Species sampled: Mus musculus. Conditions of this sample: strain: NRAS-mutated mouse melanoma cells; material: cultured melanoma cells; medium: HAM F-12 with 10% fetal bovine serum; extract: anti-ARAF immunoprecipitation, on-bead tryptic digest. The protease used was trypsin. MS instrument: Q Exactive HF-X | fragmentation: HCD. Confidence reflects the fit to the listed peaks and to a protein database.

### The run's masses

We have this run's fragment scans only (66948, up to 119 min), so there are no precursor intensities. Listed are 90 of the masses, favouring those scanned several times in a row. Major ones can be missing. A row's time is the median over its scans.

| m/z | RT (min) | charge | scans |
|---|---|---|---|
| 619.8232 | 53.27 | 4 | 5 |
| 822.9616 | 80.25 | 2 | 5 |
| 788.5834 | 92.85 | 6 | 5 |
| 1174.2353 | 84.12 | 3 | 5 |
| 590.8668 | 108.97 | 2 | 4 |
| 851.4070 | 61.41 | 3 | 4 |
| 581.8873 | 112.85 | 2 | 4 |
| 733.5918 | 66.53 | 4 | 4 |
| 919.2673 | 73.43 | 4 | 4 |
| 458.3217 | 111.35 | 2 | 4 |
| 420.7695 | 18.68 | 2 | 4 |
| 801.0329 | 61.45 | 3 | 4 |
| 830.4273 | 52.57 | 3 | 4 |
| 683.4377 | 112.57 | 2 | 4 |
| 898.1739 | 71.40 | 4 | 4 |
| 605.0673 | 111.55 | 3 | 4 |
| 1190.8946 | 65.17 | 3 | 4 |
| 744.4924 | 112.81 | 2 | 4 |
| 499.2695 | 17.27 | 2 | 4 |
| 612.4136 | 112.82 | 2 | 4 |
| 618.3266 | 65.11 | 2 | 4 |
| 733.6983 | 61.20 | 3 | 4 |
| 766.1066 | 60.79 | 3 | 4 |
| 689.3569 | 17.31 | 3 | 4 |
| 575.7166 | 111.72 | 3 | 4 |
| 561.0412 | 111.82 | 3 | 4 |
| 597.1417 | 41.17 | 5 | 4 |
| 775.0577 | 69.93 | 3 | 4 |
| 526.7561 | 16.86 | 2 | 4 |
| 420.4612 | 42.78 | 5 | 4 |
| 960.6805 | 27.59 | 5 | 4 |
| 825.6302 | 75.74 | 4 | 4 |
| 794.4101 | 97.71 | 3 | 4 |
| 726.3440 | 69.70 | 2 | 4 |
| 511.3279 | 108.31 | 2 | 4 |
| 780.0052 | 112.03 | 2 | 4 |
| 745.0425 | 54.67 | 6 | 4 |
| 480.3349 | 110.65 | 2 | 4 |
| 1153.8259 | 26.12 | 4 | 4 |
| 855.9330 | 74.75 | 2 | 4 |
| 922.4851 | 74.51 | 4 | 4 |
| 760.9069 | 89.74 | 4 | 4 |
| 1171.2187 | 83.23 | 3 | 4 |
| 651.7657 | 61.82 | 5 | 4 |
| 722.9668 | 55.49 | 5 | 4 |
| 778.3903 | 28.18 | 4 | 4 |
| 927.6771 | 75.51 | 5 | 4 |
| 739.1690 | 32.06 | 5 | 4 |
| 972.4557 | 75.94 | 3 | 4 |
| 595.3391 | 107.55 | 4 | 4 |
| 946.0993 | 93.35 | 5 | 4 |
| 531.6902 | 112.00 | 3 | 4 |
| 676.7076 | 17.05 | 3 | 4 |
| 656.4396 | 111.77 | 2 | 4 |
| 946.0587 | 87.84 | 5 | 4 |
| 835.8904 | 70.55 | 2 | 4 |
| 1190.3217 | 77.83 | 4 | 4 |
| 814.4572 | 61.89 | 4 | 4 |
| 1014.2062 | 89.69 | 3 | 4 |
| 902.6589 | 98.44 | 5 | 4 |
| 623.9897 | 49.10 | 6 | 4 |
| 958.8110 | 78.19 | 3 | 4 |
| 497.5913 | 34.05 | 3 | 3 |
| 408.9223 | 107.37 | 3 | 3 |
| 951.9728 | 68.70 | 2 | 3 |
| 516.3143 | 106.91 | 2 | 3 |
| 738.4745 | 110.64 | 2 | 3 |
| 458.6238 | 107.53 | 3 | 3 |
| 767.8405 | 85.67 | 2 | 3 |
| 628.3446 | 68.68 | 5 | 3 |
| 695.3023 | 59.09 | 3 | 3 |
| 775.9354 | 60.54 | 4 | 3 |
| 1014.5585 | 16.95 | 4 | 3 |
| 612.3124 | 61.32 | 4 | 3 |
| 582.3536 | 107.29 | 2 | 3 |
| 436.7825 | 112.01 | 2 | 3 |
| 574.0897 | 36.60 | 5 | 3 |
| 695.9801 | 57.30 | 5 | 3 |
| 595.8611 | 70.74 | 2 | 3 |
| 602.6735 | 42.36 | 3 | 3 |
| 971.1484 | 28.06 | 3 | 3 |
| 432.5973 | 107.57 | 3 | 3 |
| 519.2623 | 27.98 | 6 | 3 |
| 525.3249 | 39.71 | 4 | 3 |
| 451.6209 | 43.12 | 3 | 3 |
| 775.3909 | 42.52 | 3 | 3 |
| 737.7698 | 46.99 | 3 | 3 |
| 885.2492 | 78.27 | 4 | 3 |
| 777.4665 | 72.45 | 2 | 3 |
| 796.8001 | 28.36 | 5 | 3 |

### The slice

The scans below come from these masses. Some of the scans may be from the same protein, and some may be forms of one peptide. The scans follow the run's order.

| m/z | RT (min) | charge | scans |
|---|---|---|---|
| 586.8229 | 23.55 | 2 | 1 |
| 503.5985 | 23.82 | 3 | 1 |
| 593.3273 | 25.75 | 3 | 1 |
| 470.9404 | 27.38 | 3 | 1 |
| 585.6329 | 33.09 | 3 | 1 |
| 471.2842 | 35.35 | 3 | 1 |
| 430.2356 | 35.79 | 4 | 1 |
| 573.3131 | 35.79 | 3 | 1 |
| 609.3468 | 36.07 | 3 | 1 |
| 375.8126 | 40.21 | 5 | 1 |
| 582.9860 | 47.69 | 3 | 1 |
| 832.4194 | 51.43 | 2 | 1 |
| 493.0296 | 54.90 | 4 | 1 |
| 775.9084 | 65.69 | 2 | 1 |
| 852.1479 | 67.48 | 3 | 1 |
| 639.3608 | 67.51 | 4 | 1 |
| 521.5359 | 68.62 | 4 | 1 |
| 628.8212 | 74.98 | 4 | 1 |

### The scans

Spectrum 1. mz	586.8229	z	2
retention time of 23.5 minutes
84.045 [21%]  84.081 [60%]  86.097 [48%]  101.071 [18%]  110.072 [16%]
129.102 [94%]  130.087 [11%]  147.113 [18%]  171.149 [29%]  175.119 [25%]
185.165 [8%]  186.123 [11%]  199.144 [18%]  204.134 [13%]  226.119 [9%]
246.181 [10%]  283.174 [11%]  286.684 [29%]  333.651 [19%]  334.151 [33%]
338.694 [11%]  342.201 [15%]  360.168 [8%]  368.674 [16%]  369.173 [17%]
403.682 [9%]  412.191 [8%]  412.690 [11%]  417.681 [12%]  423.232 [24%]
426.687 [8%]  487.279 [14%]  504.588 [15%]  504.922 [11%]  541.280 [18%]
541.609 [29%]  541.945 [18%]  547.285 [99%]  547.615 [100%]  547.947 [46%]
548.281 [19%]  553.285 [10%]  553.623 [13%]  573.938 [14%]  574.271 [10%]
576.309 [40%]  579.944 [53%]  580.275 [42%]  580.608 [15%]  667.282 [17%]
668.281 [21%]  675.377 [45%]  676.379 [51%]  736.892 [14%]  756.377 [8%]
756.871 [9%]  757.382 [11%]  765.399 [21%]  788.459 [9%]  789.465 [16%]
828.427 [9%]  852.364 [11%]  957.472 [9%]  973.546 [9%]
Match: VVEASDRLQR
How sure: good, 90%
Next best: none close
Protein: E3 ubiquitin-protein ligase BRE1B (Rnf40, Q3U319)
Ion assignments: 86.097 [immonium L/I]; 171.149 [a2]; 175.119 [y1]; 423.232 [y7++]; 84.045 [immonium E-H2O]; 101.071 [immonium Q]; 199.144 [b2]; 757.382 [b7]; 957.472 [y8-NH3]; 828.427 [y7-NH3]

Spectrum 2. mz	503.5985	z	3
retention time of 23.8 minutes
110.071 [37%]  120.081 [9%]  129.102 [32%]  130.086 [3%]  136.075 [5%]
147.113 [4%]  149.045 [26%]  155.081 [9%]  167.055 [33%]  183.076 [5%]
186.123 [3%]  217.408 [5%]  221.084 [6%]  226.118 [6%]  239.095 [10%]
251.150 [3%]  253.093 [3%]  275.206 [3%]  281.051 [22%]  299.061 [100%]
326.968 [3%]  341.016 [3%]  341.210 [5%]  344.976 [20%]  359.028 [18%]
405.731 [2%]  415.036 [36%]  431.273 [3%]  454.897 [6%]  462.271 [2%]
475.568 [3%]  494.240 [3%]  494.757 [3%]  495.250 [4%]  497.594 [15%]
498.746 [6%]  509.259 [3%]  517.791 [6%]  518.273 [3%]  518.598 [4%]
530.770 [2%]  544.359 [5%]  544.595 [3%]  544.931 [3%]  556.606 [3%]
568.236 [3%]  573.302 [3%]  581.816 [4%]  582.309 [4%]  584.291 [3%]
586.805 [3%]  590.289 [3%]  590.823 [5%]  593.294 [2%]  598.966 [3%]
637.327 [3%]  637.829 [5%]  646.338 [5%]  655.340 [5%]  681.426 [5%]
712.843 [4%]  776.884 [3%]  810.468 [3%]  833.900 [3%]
Match: QAEEQIEHLQRK
How sure: firm, 99%
Next best: none close
Protein: E3 ubiquitin-protein ligase BRE1B (Rnf40, Q3U319)
Ion assignments: 110.071 [immonium H]; 129.102 [y1-H2O]; 497.594 [precursor-H2O+++]; 517.791 [y8-NH3++]; 655.340 [y10++]; 681.426 [y5]; 544.359 [y4]; 590.823 [y9++]; 183.076 [b2-NH3]; 646.338 [y10-H2O++]; 341.210 [y5++]; 581.816 [y9-H2O++]; 147.113 [y1]; 582.309 [y9-NH3++]; 810.468 [y6]; 568.236 [b5-H2O]; 130.086 [y1-NH3]; 431.273 [y3]; 405.731 [y6++]; 462.271 [y7++]

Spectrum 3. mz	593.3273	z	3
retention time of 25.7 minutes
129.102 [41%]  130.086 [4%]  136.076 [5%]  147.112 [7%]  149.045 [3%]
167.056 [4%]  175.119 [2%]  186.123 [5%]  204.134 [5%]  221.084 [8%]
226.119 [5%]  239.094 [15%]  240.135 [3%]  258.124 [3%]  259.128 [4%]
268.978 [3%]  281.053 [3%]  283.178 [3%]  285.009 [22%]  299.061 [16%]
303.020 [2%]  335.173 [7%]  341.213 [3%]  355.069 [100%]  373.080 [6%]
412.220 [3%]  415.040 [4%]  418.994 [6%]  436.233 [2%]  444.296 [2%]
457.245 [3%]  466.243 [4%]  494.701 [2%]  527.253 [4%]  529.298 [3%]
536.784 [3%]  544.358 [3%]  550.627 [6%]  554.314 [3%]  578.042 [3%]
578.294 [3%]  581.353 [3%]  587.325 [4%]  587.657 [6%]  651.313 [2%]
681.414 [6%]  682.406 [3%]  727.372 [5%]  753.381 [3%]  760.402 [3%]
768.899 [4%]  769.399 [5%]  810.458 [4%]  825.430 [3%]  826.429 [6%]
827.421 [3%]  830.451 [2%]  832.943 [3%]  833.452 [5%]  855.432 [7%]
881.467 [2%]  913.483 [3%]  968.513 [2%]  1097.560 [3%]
Relative to scan 2, this peptide measures about 269.19 Da heavier. Shared peaks include scan 2's y1, y4, y5, y5++ and y6.
Match: IRQAEEQIEHLQRK
How sure: good, 90%
Next best: none close
Protein: E3 ubiquitin-protein ligase BRE1B (Rnf40, Q3U319)
Ion assignments: 129.102 [y1-H2O]; 147.112 [y1]; 855.432 [b7]; 681.414 [y5]; 587.657 [precursor-NH3+++]; 727.372 [b6]; 833.452 [y13++ 13C]; 130.086 [y1-NH3]; 810.458 [y6]; 587.325 [precursor-H2O+++]; 832.943 [y13++]; 341.213 [y5++]; 1097.560 [b9]; 544.358 [y4]; 968.513 [b8]

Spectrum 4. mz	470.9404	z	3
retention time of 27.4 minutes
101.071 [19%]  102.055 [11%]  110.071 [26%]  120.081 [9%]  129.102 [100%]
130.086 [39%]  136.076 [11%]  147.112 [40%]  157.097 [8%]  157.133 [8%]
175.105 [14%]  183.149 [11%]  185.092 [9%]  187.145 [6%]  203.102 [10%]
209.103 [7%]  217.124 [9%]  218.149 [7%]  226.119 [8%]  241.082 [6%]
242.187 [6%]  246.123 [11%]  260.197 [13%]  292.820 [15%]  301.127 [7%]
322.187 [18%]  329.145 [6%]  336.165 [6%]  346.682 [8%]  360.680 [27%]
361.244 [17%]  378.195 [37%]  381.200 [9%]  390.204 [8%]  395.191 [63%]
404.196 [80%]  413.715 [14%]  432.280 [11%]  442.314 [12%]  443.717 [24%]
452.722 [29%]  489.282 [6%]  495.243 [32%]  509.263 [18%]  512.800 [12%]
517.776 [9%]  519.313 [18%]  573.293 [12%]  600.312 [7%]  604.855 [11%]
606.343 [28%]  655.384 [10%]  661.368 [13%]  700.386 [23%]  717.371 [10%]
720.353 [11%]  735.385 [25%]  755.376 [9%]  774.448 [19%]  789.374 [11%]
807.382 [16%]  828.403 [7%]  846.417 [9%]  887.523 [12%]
Match: TTLAHIIANNSKK
How sure: firm, 99%
Next best: none close
Protein: ATPase WRNIP1 (Wrnip1, Q91XU0)
Ion assignments: 129.102 [y1-H2O]; 147.112 [y1]; 130.086 [y1-NH3]; 110.071 [immonium H]; 774.448 [y7]; 322.187 [internal LAH]; 175.105 [a2]; 661.368 [y6]; 512.800 [y9++]; 573.293 [y5-NH3]; 887.523 [y8]; 604.855 [y11++]; 203.102 [b2]; 655.384 [y12++]; 185.092 [b2-H2O]
Apparently also in the isolation window: SRHNPQSPLQESSATLK, 4+, precursor 470.75. Ions: 260.197 [y2]; 361.244 [y3]; 381.200 [b3]; 432.280 [y4]; 495.243 [b4]; 519.313 [y5]; 606.343 [y6]; 720.353 [b6]; 735.385 [y7]; 807.382 [b7]

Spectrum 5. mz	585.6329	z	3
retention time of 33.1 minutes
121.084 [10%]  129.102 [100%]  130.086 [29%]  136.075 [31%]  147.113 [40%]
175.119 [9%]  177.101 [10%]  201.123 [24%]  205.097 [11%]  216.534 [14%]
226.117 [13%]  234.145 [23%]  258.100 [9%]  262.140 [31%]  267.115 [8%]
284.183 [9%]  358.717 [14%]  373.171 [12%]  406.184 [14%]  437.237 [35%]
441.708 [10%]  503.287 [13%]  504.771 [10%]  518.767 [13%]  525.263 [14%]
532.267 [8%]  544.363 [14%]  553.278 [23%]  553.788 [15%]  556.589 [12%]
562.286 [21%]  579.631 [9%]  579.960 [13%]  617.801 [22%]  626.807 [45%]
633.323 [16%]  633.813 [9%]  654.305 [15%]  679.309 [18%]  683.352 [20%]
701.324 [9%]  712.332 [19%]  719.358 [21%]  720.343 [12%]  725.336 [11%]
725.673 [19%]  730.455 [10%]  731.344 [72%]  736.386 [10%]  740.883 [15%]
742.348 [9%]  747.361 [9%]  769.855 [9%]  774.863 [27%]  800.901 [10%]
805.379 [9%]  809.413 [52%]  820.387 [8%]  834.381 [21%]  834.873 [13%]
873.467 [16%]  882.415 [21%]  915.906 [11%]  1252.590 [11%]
Match: HHRISLEYSELQDK
How sure: firm, 99%
Next best: none close
Protein: E3 ubiquitin-protein ligase BRE1B (Rnf40, Q3U319)
Ion assignments: 129.102 [y1-H2O]; 809.413 [y13++]; 626.807 [b10++]; 147.113 [y1]; 437.237 [b7++]; 136.075 [immonium Y]; 262.140 [y2]; 130.086 [y1-NH3]; 201.123 [internal IS]; 553.278 [b9-H2O++]; 617.801 [b10-H2O++]; 719.358 [y6]; 882.415 [y7]; 562.286 [b9++]; 683.352 [b11++]; 873.467 [b7]; 740.883 [y12++]; 503.287 [y4]; 518.767 [b8++]; 579.960 [precursor-NH3+++]; 373.171 [y3-NH3]; 1252.590 [b10]; 800.901 [y13-NH3++]; 441.708 [y7++]; 579.631 [precursor-H2O+++]

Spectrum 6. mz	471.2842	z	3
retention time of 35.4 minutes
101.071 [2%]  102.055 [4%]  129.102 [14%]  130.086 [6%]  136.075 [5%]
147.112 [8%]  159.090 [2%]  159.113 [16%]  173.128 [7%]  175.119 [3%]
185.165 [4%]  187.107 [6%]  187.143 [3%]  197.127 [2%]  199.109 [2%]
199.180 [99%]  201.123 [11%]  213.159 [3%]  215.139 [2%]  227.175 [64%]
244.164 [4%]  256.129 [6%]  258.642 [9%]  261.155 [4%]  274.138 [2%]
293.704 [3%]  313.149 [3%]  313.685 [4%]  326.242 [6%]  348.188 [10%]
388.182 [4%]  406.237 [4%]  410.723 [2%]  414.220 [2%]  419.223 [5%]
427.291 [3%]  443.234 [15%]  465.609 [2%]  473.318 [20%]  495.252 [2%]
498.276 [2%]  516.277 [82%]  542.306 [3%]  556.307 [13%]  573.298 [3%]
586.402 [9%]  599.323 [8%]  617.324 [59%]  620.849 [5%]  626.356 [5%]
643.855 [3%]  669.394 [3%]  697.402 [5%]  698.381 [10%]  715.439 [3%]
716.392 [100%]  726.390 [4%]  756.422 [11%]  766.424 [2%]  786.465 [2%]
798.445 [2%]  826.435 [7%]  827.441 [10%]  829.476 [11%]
Match: LREVQAEIGKLR
How sure: good, 90%
Next best: none close
Protein: E3 ubiquitin-protein ligase BRE1B (Rnf40, Q3U319)
Ion assignments: 473.318 [y4]; 586.402 [y5]; 826.435 [b7]; 626.356 [b5]; 697.402 [b6]; 102.055 [immonium E]; 313.685 [b5++]; 175.119 [y1]; 715.439 [y6]; 293.704 [y5++]; 465.609 [precursor-NH3+++]; 798.445 [a7]; 101.071 [immonium Q]

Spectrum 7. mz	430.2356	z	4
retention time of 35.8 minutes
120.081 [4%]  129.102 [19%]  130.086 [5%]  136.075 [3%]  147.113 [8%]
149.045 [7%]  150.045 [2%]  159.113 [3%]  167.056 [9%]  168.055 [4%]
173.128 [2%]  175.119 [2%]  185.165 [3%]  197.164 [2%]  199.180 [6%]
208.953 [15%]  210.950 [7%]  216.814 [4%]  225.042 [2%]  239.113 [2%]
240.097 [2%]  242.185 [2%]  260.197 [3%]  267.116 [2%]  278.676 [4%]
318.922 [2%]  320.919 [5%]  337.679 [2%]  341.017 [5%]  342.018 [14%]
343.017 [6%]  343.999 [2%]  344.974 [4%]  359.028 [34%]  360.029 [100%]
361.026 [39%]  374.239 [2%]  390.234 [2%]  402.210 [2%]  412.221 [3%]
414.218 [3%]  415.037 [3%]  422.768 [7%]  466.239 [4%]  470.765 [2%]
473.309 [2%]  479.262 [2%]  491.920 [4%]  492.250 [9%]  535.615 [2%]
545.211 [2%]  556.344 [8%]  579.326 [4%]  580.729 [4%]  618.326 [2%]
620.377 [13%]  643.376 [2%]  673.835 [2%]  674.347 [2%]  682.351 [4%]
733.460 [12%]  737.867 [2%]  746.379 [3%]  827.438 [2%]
Match: LLQQLREKDDANFK
How sure: good, 90%
Next best: none close
Protein: E3 ubiquitin-protein ligase BRE1B (Rnf40, Q3U319)
Ion assignments: 129.102 [y1-H2O]; 147.113 [y1]; 199.180 [a2]; 130.086 [y1-NH3]; 682.351 [y11++]; 120.081 [immonium F]; 746.379 [y12++]; 535.615 [y13+++]; 618.326 [y10++]; 737.867 [y12-NH3++]; 673.835 [y11-NH3++]; 479.262 [y4]

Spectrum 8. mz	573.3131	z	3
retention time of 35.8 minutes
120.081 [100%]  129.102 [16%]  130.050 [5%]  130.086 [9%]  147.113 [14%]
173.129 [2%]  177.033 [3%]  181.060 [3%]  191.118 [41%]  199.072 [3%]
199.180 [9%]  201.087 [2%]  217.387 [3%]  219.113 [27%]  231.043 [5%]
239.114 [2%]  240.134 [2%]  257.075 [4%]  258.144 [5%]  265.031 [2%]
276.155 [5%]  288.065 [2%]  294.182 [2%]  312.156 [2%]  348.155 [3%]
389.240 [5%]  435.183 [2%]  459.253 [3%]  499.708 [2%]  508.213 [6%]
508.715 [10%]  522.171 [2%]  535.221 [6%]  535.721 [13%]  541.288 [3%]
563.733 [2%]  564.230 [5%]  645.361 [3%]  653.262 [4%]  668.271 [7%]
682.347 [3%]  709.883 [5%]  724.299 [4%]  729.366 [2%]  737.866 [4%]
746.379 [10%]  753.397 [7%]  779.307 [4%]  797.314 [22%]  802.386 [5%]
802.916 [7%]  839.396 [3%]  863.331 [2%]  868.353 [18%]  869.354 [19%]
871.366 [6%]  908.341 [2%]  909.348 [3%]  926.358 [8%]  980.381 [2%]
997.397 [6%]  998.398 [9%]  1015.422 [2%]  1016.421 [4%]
The same neutral mass as scan 7, in a different charge state and at about the same time. Recurring here: scan 7's y1, y11++ and y12++.
Match: LLQQLREKDDANFK
How sure: good, 90%
Next best: none close
Protein: E3 ubiquitin-protein ligase BRE1B (Rnf40, Q3U319)
Ion assignments: 120.081 [immonium F]; 129.102 [y1-H2O]; 147.113 [y1]; 746.379 [y12++]; 130.086 [y1-NH3]; 199.180 [a2]; 802.916 [y13++]; 737.866 [y12-NH3++]; 682.347 [y11++]; 294.182 [y2]; 240.134 [y4++]

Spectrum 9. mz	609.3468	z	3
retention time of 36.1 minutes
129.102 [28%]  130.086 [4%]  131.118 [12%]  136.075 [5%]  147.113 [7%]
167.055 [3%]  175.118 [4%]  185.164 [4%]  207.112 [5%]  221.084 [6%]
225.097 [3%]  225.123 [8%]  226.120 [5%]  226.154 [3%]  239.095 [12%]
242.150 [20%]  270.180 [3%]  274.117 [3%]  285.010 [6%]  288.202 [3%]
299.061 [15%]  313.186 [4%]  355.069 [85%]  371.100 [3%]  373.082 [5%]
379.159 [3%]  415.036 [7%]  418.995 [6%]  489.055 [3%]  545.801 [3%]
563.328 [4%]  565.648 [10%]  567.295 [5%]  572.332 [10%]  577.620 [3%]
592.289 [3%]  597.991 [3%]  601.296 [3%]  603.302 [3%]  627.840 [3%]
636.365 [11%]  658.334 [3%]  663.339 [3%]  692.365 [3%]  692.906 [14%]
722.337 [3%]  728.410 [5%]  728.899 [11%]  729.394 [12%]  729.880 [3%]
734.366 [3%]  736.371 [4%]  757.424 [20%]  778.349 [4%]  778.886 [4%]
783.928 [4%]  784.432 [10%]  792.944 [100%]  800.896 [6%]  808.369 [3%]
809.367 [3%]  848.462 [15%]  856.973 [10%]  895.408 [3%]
Match: LQAELQGAVRTNERLK
How sure: firm, 99%
Next best: none close
Protein: E3 ubiquitin-protein ligase BRE1B (Rnf40, Q3U319)
Ion assignments: 792.944 [y14++]; 129.102 [y1-H2O]; 242.150 [b2]; 757.424 [y13++]; 848.462 [y15-NH3++]; 692.906 [y12++]; 636.365 [y11++]; 856.973 [y15++]; 572.332 [y10++]; 784.432 [y14-NH3++]; 225.123 [b2-NH3]; 147.113 [y1]; 130.086 [y1-NH3]; 563.328 [y10-H2O++]; 313.186 [b3]; 783.928 [b14++]; 627.840 [y11-NH3++]

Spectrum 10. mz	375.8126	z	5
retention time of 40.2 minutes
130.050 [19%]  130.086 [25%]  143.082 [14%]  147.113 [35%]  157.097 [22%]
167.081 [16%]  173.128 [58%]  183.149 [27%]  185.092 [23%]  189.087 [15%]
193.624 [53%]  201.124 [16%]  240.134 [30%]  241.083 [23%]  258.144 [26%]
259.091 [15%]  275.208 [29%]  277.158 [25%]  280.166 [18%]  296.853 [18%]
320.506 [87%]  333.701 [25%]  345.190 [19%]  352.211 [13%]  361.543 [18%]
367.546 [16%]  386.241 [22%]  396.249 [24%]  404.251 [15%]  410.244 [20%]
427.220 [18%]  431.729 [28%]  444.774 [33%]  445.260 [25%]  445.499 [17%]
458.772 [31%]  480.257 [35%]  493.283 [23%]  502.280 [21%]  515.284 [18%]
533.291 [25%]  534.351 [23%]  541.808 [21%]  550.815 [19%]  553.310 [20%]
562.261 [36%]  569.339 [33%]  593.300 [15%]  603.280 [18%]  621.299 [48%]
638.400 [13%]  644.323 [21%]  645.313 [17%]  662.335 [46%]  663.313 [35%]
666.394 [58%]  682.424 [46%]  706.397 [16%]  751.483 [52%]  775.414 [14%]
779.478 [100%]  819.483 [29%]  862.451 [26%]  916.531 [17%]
Match: PLARDLLHPSLEEEKK
How sure: firm, 99%
Next best: none close
Protein: Small ribosomal subunit protein eS27-like (Rps27l, Q6ZWY3)
Ion assignments: 779.478 [b7]; 320.506 [y8+++]; 666.394 [b6]; 173.128 [internal SL-CO]; 193.624 [y3-H2O++]; 751.483 [a7]; 662.335 [y5]; 147.113 [y1]; 480.257 [y8++]; 458.772 [b8++]; 275.208 [y2]; 431.729 [y7++]; 183.149 [a2]; 862.451 [y7]; 258.144 [y4-H2O++]; 130.086 [y1-NH3]; 533.291 [y4]; 277.158 [b5++]; 333.701 [b6++]; 241.083 [internal EE-H2O]; 185.092 [internal PS]; 386.241 [y3-H2O]; 157.097 [internal PS-CO]; 644.323 [y5-H2O]; 541.808 [b10-H2O++]; 553.310 [b5]; 550.815 [b10++]; 427.220 [internal PSLE]; 515.284 [y4-H2O]; 916.531 [b8]; 645.313 [y5-NH3]; 201.124 [internal SL]; 167.081 [internal PS-H2O]; 367.546 [b10+++]; 404.251 [y3]; 259.091 [internal EE]; 775.414 [y6]; 638.400 [a6]

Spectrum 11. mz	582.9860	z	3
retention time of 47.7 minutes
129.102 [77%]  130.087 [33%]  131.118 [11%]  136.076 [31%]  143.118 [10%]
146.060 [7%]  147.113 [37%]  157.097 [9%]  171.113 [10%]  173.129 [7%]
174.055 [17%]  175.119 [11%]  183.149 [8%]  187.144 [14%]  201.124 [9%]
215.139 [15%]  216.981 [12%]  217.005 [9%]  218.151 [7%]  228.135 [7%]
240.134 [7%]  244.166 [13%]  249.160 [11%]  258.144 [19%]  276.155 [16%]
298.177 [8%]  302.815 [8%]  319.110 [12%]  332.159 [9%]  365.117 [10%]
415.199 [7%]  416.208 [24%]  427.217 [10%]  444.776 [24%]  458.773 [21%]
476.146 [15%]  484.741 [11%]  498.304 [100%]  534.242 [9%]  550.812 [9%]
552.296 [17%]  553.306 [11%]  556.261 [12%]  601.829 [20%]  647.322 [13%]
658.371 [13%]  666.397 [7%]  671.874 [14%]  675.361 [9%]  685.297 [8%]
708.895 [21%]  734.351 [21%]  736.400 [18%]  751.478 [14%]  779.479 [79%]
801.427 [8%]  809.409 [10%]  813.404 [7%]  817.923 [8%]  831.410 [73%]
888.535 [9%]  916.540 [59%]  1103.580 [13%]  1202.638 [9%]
Against scan 10, this peptide measures about 128.09 Da lighter. Shared peaks include that scan's b5, b6, b7, b8, b8++, b10++ and y1. Moved by the same mass, divided by the ion's charge: scan 10's y3 to 276.155 (y2 here), y5 to 534.242 (y4 here), y6 to 647.322 (y5 here), y7 to 734.351 (y6 here), y8++ to 416.208 (y7++ here).
Match: PLARDLLHPSLEEEK
How sure: firm, 99%
Next best: none close
Protein: Small ribosomal subunit protein eS27-like (Rps27l, Q6ZWY3)
Ion assignments: 498.304 [internal RDLL]; 779.479 [b7]; 129.102 [y1-H2O]; 831.410 [y7]; 916.540 [b8]; 147.113 [y1]; 130.087 [y1-NH3]; 416.208 [y7++]; 458.773 [b8++]; 734.351 [y6]; 258.144 [y2-H2O]; 736.400 [b13++]; 276.155 [y2]; 671.874 [b12++]; 751.478 [a7]; 647.322 [y5]; 556.261 [internal PSLEE]; 553.306 [b5]; 484.741 [y8++]; 427.217 [internal PSLE]; 534.242 [y4]; 888.535 [a8]; 550.812 [b10++]; 201.124 [internal SL]; 298.177 [internal PSL]; 183.149 [a2]; 173.129 [internal SL-CO]; 666.397 [b6]; 813.404 [y7-H2O]

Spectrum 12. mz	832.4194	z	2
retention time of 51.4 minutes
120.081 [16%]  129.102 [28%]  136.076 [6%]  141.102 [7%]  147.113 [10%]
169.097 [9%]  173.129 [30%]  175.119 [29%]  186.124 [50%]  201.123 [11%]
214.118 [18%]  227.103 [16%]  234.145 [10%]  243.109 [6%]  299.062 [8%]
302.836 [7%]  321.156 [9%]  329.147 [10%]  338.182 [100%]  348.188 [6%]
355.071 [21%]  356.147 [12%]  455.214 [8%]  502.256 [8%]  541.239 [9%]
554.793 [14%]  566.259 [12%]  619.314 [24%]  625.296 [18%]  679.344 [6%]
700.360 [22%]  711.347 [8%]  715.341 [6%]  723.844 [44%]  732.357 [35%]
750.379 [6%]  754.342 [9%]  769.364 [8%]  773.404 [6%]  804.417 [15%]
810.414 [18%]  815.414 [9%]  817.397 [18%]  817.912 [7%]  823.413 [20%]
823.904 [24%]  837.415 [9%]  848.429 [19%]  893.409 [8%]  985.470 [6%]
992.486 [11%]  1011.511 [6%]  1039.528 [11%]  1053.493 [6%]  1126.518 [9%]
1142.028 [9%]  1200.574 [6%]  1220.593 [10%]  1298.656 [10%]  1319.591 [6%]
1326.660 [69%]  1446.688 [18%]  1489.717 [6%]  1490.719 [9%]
Match: SLPEEVVRETGEYR
How sure: firm, 99%
Next best: none close
Protein: E3 ubiquitin-protein ligase BRE1B (Rnf40, Q3U319)
Ion assignments: 338.182 [y2]; 1326.660 [b12]; 723.844 [y12-NH3++]; 732.357 [y12++]; 173.129 [a2]; 175.119 [y1]; 823.904 [precursor-NH3++]; 619.314 [y10++]; 823.413 [precursor-H2O++]; 1446.688 [y12-NH3]; 625.296 [y5]; 227.103 [internal PE]; 554.793 [y9++]; 356.147 [internal PEE]; 992.486 [y8-NH3]; 201.123 [b2]; 1039.528 [b9]; 1298.656 [a12]; 1220.593 [y10-NH3]; 1490.719 [b13 13C]; 321.156 [y2-NH3]; 754.342 [y6]; 455.214 [internal PEEV]; 893.409 [y7-NH3]; 1489.717 [b13]; 136.076 [immonium Y]

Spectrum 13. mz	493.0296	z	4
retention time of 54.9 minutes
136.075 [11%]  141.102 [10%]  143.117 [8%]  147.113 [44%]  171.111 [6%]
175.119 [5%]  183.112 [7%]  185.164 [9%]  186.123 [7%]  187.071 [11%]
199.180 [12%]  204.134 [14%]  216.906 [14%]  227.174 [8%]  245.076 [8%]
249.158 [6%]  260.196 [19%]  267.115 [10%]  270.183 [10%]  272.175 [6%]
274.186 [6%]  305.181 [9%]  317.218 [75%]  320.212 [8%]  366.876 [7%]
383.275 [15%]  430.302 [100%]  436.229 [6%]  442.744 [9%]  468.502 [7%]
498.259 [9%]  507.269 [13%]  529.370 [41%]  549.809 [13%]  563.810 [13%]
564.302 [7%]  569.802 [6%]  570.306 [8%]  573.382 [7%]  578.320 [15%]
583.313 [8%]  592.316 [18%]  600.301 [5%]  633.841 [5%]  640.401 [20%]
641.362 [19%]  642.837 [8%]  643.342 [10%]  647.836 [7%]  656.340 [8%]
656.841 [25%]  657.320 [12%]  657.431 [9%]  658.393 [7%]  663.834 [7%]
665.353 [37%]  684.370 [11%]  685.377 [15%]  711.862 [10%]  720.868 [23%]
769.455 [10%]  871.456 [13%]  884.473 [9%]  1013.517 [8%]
Match: LLREEKDELGEQVLGLK
How sure: firm, 99%
Next best: none close
Protein: E3 ubiquitin-protein ligase BRE1B (Rnf40, Q3U319)
Ion assignments: 430.302 [y4]; 317.218 [y3]; 147.113 [y1]; 529.370 [y5]; 656.841 [b11++]; 720.868 [b12++]; 640.401 [y6-NH3]; 641.362 [b5]; 260.196 [y2]; 592.316 [b10++]; 383.275 [b3]; 563.810 [b9++]; 507.269 [b8++]; 199.180 [a2]; 187.071 [internal GE]; 711.862 [b12-H2O++]; 270.183 [internal VLG]; 769.455 [b6]; 657.431 [y6]; 442.744 [b7++]; 498.259 [b8-H2O++]; 884.473 [b7]; 1013.517 [b8]; 245.076 [internal DE]; 583.313 [b10-H2O++]; 227.174 [b2]; 143.117 [internal LG-CO]; 647.836 [b11-H2O++]; 171.111 [internal LG]

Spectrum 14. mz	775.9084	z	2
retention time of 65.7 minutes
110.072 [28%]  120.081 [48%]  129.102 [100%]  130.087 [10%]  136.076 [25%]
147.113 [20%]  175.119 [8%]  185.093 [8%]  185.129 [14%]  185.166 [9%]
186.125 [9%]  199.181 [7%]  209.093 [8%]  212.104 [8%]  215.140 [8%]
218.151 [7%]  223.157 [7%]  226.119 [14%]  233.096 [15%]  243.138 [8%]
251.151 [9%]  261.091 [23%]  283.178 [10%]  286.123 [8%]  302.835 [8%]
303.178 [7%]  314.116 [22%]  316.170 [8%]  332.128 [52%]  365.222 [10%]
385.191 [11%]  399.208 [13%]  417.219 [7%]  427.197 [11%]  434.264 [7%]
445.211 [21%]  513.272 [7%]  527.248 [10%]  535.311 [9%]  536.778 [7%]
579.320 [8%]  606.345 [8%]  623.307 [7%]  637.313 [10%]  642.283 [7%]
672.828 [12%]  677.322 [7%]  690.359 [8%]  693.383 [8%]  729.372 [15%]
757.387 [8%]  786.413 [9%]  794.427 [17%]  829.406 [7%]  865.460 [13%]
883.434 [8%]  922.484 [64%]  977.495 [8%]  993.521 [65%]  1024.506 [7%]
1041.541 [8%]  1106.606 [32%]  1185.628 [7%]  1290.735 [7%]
Match: EMALLAGATSATSSIK
How sure: firm, 99%
Next best: none close
Protein: E3 ubiquitin-protein ligase BRE1B (Rnf40, Q3U319)
Ion assignments: 129.102 [y1-H2O]; 993.521 [y11]; 922.484 [y10]; 332.128 [b3]; 1106.606 [y12]; 261.091 [b2]; 314.116 [b3-H2O]; 445.211 [b4]; 147.113 [y1]; 794.427 [y8]; 233.096 [a2]; 185.129 [internal AL]; 865.460 [y9]; 427.197 [b4-H2O]; 130.087 [y1-NH3]; 535.311 [y5]; 316.170 [internal MAL]; 757.387 [b8]; 693.383 [y7]; 606.345 [y6]; 417.219 [a4]; 434.264 [y4]; 1290.735 [y14]

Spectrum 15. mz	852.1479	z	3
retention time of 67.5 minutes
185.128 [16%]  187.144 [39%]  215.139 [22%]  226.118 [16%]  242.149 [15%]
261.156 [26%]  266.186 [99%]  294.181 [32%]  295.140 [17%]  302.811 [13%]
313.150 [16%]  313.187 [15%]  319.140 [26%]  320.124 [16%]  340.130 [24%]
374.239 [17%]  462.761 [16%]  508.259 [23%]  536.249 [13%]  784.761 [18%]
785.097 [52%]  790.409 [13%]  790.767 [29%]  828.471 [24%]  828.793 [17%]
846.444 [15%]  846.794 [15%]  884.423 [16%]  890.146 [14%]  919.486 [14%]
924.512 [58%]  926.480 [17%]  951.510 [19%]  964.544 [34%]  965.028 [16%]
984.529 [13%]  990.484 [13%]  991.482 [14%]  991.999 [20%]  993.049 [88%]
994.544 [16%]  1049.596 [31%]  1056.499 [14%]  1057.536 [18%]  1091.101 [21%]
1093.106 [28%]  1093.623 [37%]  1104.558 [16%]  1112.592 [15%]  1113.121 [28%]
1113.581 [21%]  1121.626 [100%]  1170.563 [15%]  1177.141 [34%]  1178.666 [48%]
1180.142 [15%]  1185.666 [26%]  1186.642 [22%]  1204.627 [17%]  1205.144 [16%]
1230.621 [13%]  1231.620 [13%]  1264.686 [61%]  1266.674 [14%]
Match: ALQGSLGGVEKELTLRSQALELNK
How sure: good, 90%
Next best: none close
Protein: E3 ubiquitin-protein ligase BRE1B (Rnf40, Q3U319)
Ion assignments: 1121.626 [y21++]; 993.049 [y18++]; 1264.686 [b13-H2O]; 964.544 [y17++]; 1177.141 [y22-NH3++]; 1049.596 [y19++]; 790.767 [y22+++]; 1093.106 [y20++]; 1113.121 [y21-NH3++]; 1185.666 [y22++]; 261.156 [y2]; 828.471 [y23+++]; 1091.101 [b21++]; 374.239 [y3]; 185.128 [b2]; 313.187 [b3]; 984.529 [y18-NH3++]

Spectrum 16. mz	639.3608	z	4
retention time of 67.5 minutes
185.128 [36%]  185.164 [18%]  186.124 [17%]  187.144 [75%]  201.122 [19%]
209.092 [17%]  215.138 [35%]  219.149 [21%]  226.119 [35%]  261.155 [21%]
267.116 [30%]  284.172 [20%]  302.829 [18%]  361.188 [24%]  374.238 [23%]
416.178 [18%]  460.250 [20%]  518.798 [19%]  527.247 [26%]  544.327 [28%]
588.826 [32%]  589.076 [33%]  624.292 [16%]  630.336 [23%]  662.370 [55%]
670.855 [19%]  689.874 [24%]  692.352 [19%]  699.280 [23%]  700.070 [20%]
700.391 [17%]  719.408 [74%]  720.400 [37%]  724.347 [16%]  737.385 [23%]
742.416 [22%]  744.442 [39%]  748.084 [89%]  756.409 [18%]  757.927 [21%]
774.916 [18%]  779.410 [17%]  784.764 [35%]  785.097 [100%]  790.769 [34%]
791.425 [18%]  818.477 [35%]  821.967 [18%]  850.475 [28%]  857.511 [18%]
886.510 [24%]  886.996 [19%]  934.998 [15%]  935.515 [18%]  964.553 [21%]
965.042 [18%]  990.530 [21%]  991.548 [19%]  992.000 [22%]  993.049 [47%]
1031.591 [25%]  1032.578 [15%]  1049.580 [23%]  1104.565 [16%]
Same neutral mass as scan 15, at another charge and at about the same time. Shared peaks include that scan's b2, y2, y3, y17++, y18++, y19++ and y22+++.
Match: ALQGSLGGVEKELTLRSQALELNK
How sure: good, 90%
Next best: none close
Protein: E3 ubiquitin-protein ligase BRE1B (Rnf40, Q3U319)
Ion assignments: 748.084 [y21+++]; 662.370 [y18+++]; 993.049 [y18++]; 185.128 [b2]; 790.769 [y22+++]; 1049.580 [y19++]; 374.238 [y3]; 757.927 [y13++]; 261.155 [y2]; 964.553 [y17++]; 700.070 [y19+++]; 821.967 [y14++]

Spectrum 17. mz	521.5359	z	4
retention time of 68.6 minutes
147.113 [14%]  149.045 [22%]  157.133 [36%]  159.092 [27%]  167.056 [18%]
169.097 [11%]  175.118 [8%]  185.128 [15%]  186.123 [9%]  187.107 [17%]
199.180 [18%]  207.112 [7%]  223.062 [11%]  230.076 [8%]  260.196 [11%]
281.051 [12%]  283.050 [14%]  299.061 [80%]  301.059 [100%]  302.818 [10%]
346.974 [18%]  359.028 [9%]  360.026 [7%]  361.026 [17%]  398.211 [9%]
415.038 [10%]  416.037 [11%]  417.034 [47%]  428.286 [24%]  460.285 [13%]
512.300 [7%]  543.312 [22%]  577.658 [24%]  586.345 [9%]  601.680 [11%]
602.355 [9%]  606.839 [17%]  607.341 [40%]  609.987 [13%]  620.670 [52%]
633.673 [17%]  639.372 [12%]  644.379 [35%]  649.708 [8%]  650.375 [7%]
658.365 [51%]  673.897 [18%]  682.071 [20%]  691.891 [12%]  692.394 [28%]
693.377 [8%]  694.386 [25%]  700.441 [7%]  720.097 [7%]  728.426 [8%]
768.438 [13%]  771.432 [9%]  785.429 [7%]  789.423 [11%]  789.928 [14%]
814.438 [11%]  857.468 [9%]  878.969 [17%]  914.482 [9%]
Match: ALAAEEIRQMLEGKPLADK
How sure: firm, 99%
Next best: none close
Protein: ATPase WRNIP1 (Wrnip1, Q91XU0)
Ion assignments: 157.133 [a2]; 543.312 [y5]; 878.969 [y15++]; 633.673 [y17+++]; 185.128 [b2]; 147.113 [y1]; 609.987 [y16+++]; 814.438 [y14++]; 914.482 [y16++]; 857.468 [y8]; 693.377 [y12++]; 728.426 [y7]

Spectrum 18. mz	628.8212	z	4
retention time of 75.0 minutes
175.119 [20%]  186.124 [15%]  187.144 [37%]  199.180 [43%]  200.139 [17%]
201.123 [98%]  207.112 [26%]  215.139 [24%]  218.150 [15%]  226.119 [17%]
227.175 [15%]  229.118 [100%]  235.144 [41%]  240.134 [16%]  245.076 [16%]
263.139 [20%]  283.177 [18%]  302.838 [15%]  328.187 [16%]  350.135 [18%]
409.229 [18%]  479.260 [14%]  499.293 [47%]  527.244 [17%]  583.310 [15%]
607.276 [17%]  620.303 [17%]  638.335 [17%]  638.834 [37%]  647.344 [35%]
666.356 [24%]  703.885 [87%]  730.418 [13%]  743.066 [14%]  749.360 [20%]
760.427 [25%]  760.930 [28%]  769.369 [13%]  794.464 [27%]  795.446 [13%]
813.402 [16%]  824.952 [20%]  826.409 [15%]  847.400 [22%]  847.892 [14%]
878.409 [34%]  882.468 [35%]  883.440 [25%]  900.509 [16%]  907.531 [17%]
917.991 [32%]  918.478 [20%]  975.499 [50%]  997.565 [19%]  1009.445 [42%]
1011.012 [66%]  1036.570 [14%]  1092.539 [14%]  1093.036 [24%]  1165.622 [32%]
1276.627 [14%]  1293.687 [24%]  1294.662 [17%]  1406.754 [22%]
Match: VEVYADADEILQEEIKEYKAR picked at isotope +1
How sure: firm, 99%
Next best: none close
Protein: E3 ubiquitin-protein ligase BRE1B (Rnf40, Q3U319)
Ion assignments: 229.118 [b2]; 201.123 [a2]; 703.885 [y11++]; 1011.012 [y17++]; 975.499 [y16++]; 199.180 [internal IL-CO]; 235.144 [internal VY-CO]; 638.834 [y10-NH3++]; 647.344 [y10++]; 882.468 [y14++]; 917.991 [y15++]; 1165.622 [y9]; 760.930 [y12++ 13C]; 794.464 [y6]; 760.427 [y12++]; 1093.036 [y18++ 13C]; 1293.687 [y10]; 666.356 [y5]; 1406.754 [y11]; 824.952 [y13++]; 263.139 [internal VY]; 175.119 [y1]; 350.135 [internal YAD]; 907.531 [y7]; 200.139 [internal KA]; 638.335 [y10-H2O++]; 328.187 [b3]; 245.076 [internal DE]; 583.310 [y9++]; 227.175 [internal IL]; 1092.539 [y18++]; 1036.570 [y8]

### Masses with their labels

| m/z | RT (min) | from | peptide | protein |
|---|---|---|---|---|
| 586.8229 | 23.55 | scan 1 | VVEASDRLQR | Rnf40 |
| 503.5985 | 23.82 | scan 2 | QAEEQIEHLQRK | Rnf40 |
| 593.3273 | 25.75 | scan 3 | IRQAEEQIEHLQRK | Rnf40 |
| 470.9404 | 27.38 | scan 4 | TTLAHIIANNSKK | Wrnip1 |
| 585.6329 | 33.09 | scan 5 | HHRISLEYSELQDK | Rnf40 |
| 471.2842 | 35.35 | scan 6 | LREVQAEIGKLR | Rnf40 |
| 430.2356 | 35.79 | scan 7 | LLQQLREKDDANFK | Rnf40 |
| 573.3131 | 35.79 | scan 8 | LLQQLREKDDANFK | Rnf40 |
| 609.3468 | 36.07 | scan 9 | LQAELQGAVRTNERLK | Rnf40 |
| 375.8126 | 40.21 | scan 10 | PLARDLLHPSLEEEKK | Rps27l |
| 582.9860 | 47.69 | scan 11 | PLARDLLHPSLEEEK | Rps27l |
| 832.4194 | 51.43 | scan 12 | SLPEEVVRETGEYR | Rnf40 |
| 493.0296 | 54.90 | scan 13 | LLREEKDELGEQVLGLK | Rnf40 |
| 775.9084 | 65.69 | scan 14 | EMALLAGATSATSSIK | Rnf40 |
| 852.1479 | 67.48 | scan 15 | ALQGSLGGVEKELTLRSQALELNK | Rnf40 |
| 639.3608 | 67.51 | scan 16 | ALQGSLGGVEKELTLRSQALELNK | Rnf40 |
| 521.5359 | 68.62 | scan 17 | ALAAEEIRQMLEGKPLADK | Wrnip1 |
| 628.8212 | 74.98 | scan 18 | VEVYADADEILQEEIKEYKAR picked at isotope +1 | Rnf40 |

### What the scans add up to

- Scans 1, 2, 3, 5, 6, 7, 8, 9, 12, 13, 14, 15, 16 and 18: 12 peptides of E3 ubiquitin-protein ligase BRE1B (Rnf40, Q3U319). These scans cover residues 195-204, 251-264, 356-371, 376-389, 508-519, 563-578, 730-743, 775-788, 802-818, 837-860 and 925-945 of its 1001 residues.
- Scans 4 and 17: 2 peptides of ATPase WRNIP1 (Wrnip1, Q91XU0). These scans cover residues 207-225 and 270-282 of its 660 residues.
- Scans 10 and 11: 2 peptides of Small ribosomal subunit protein eS27-like (Rps27l, Q6ZWY3). These scans cover residues 2-17 of its 84 residues.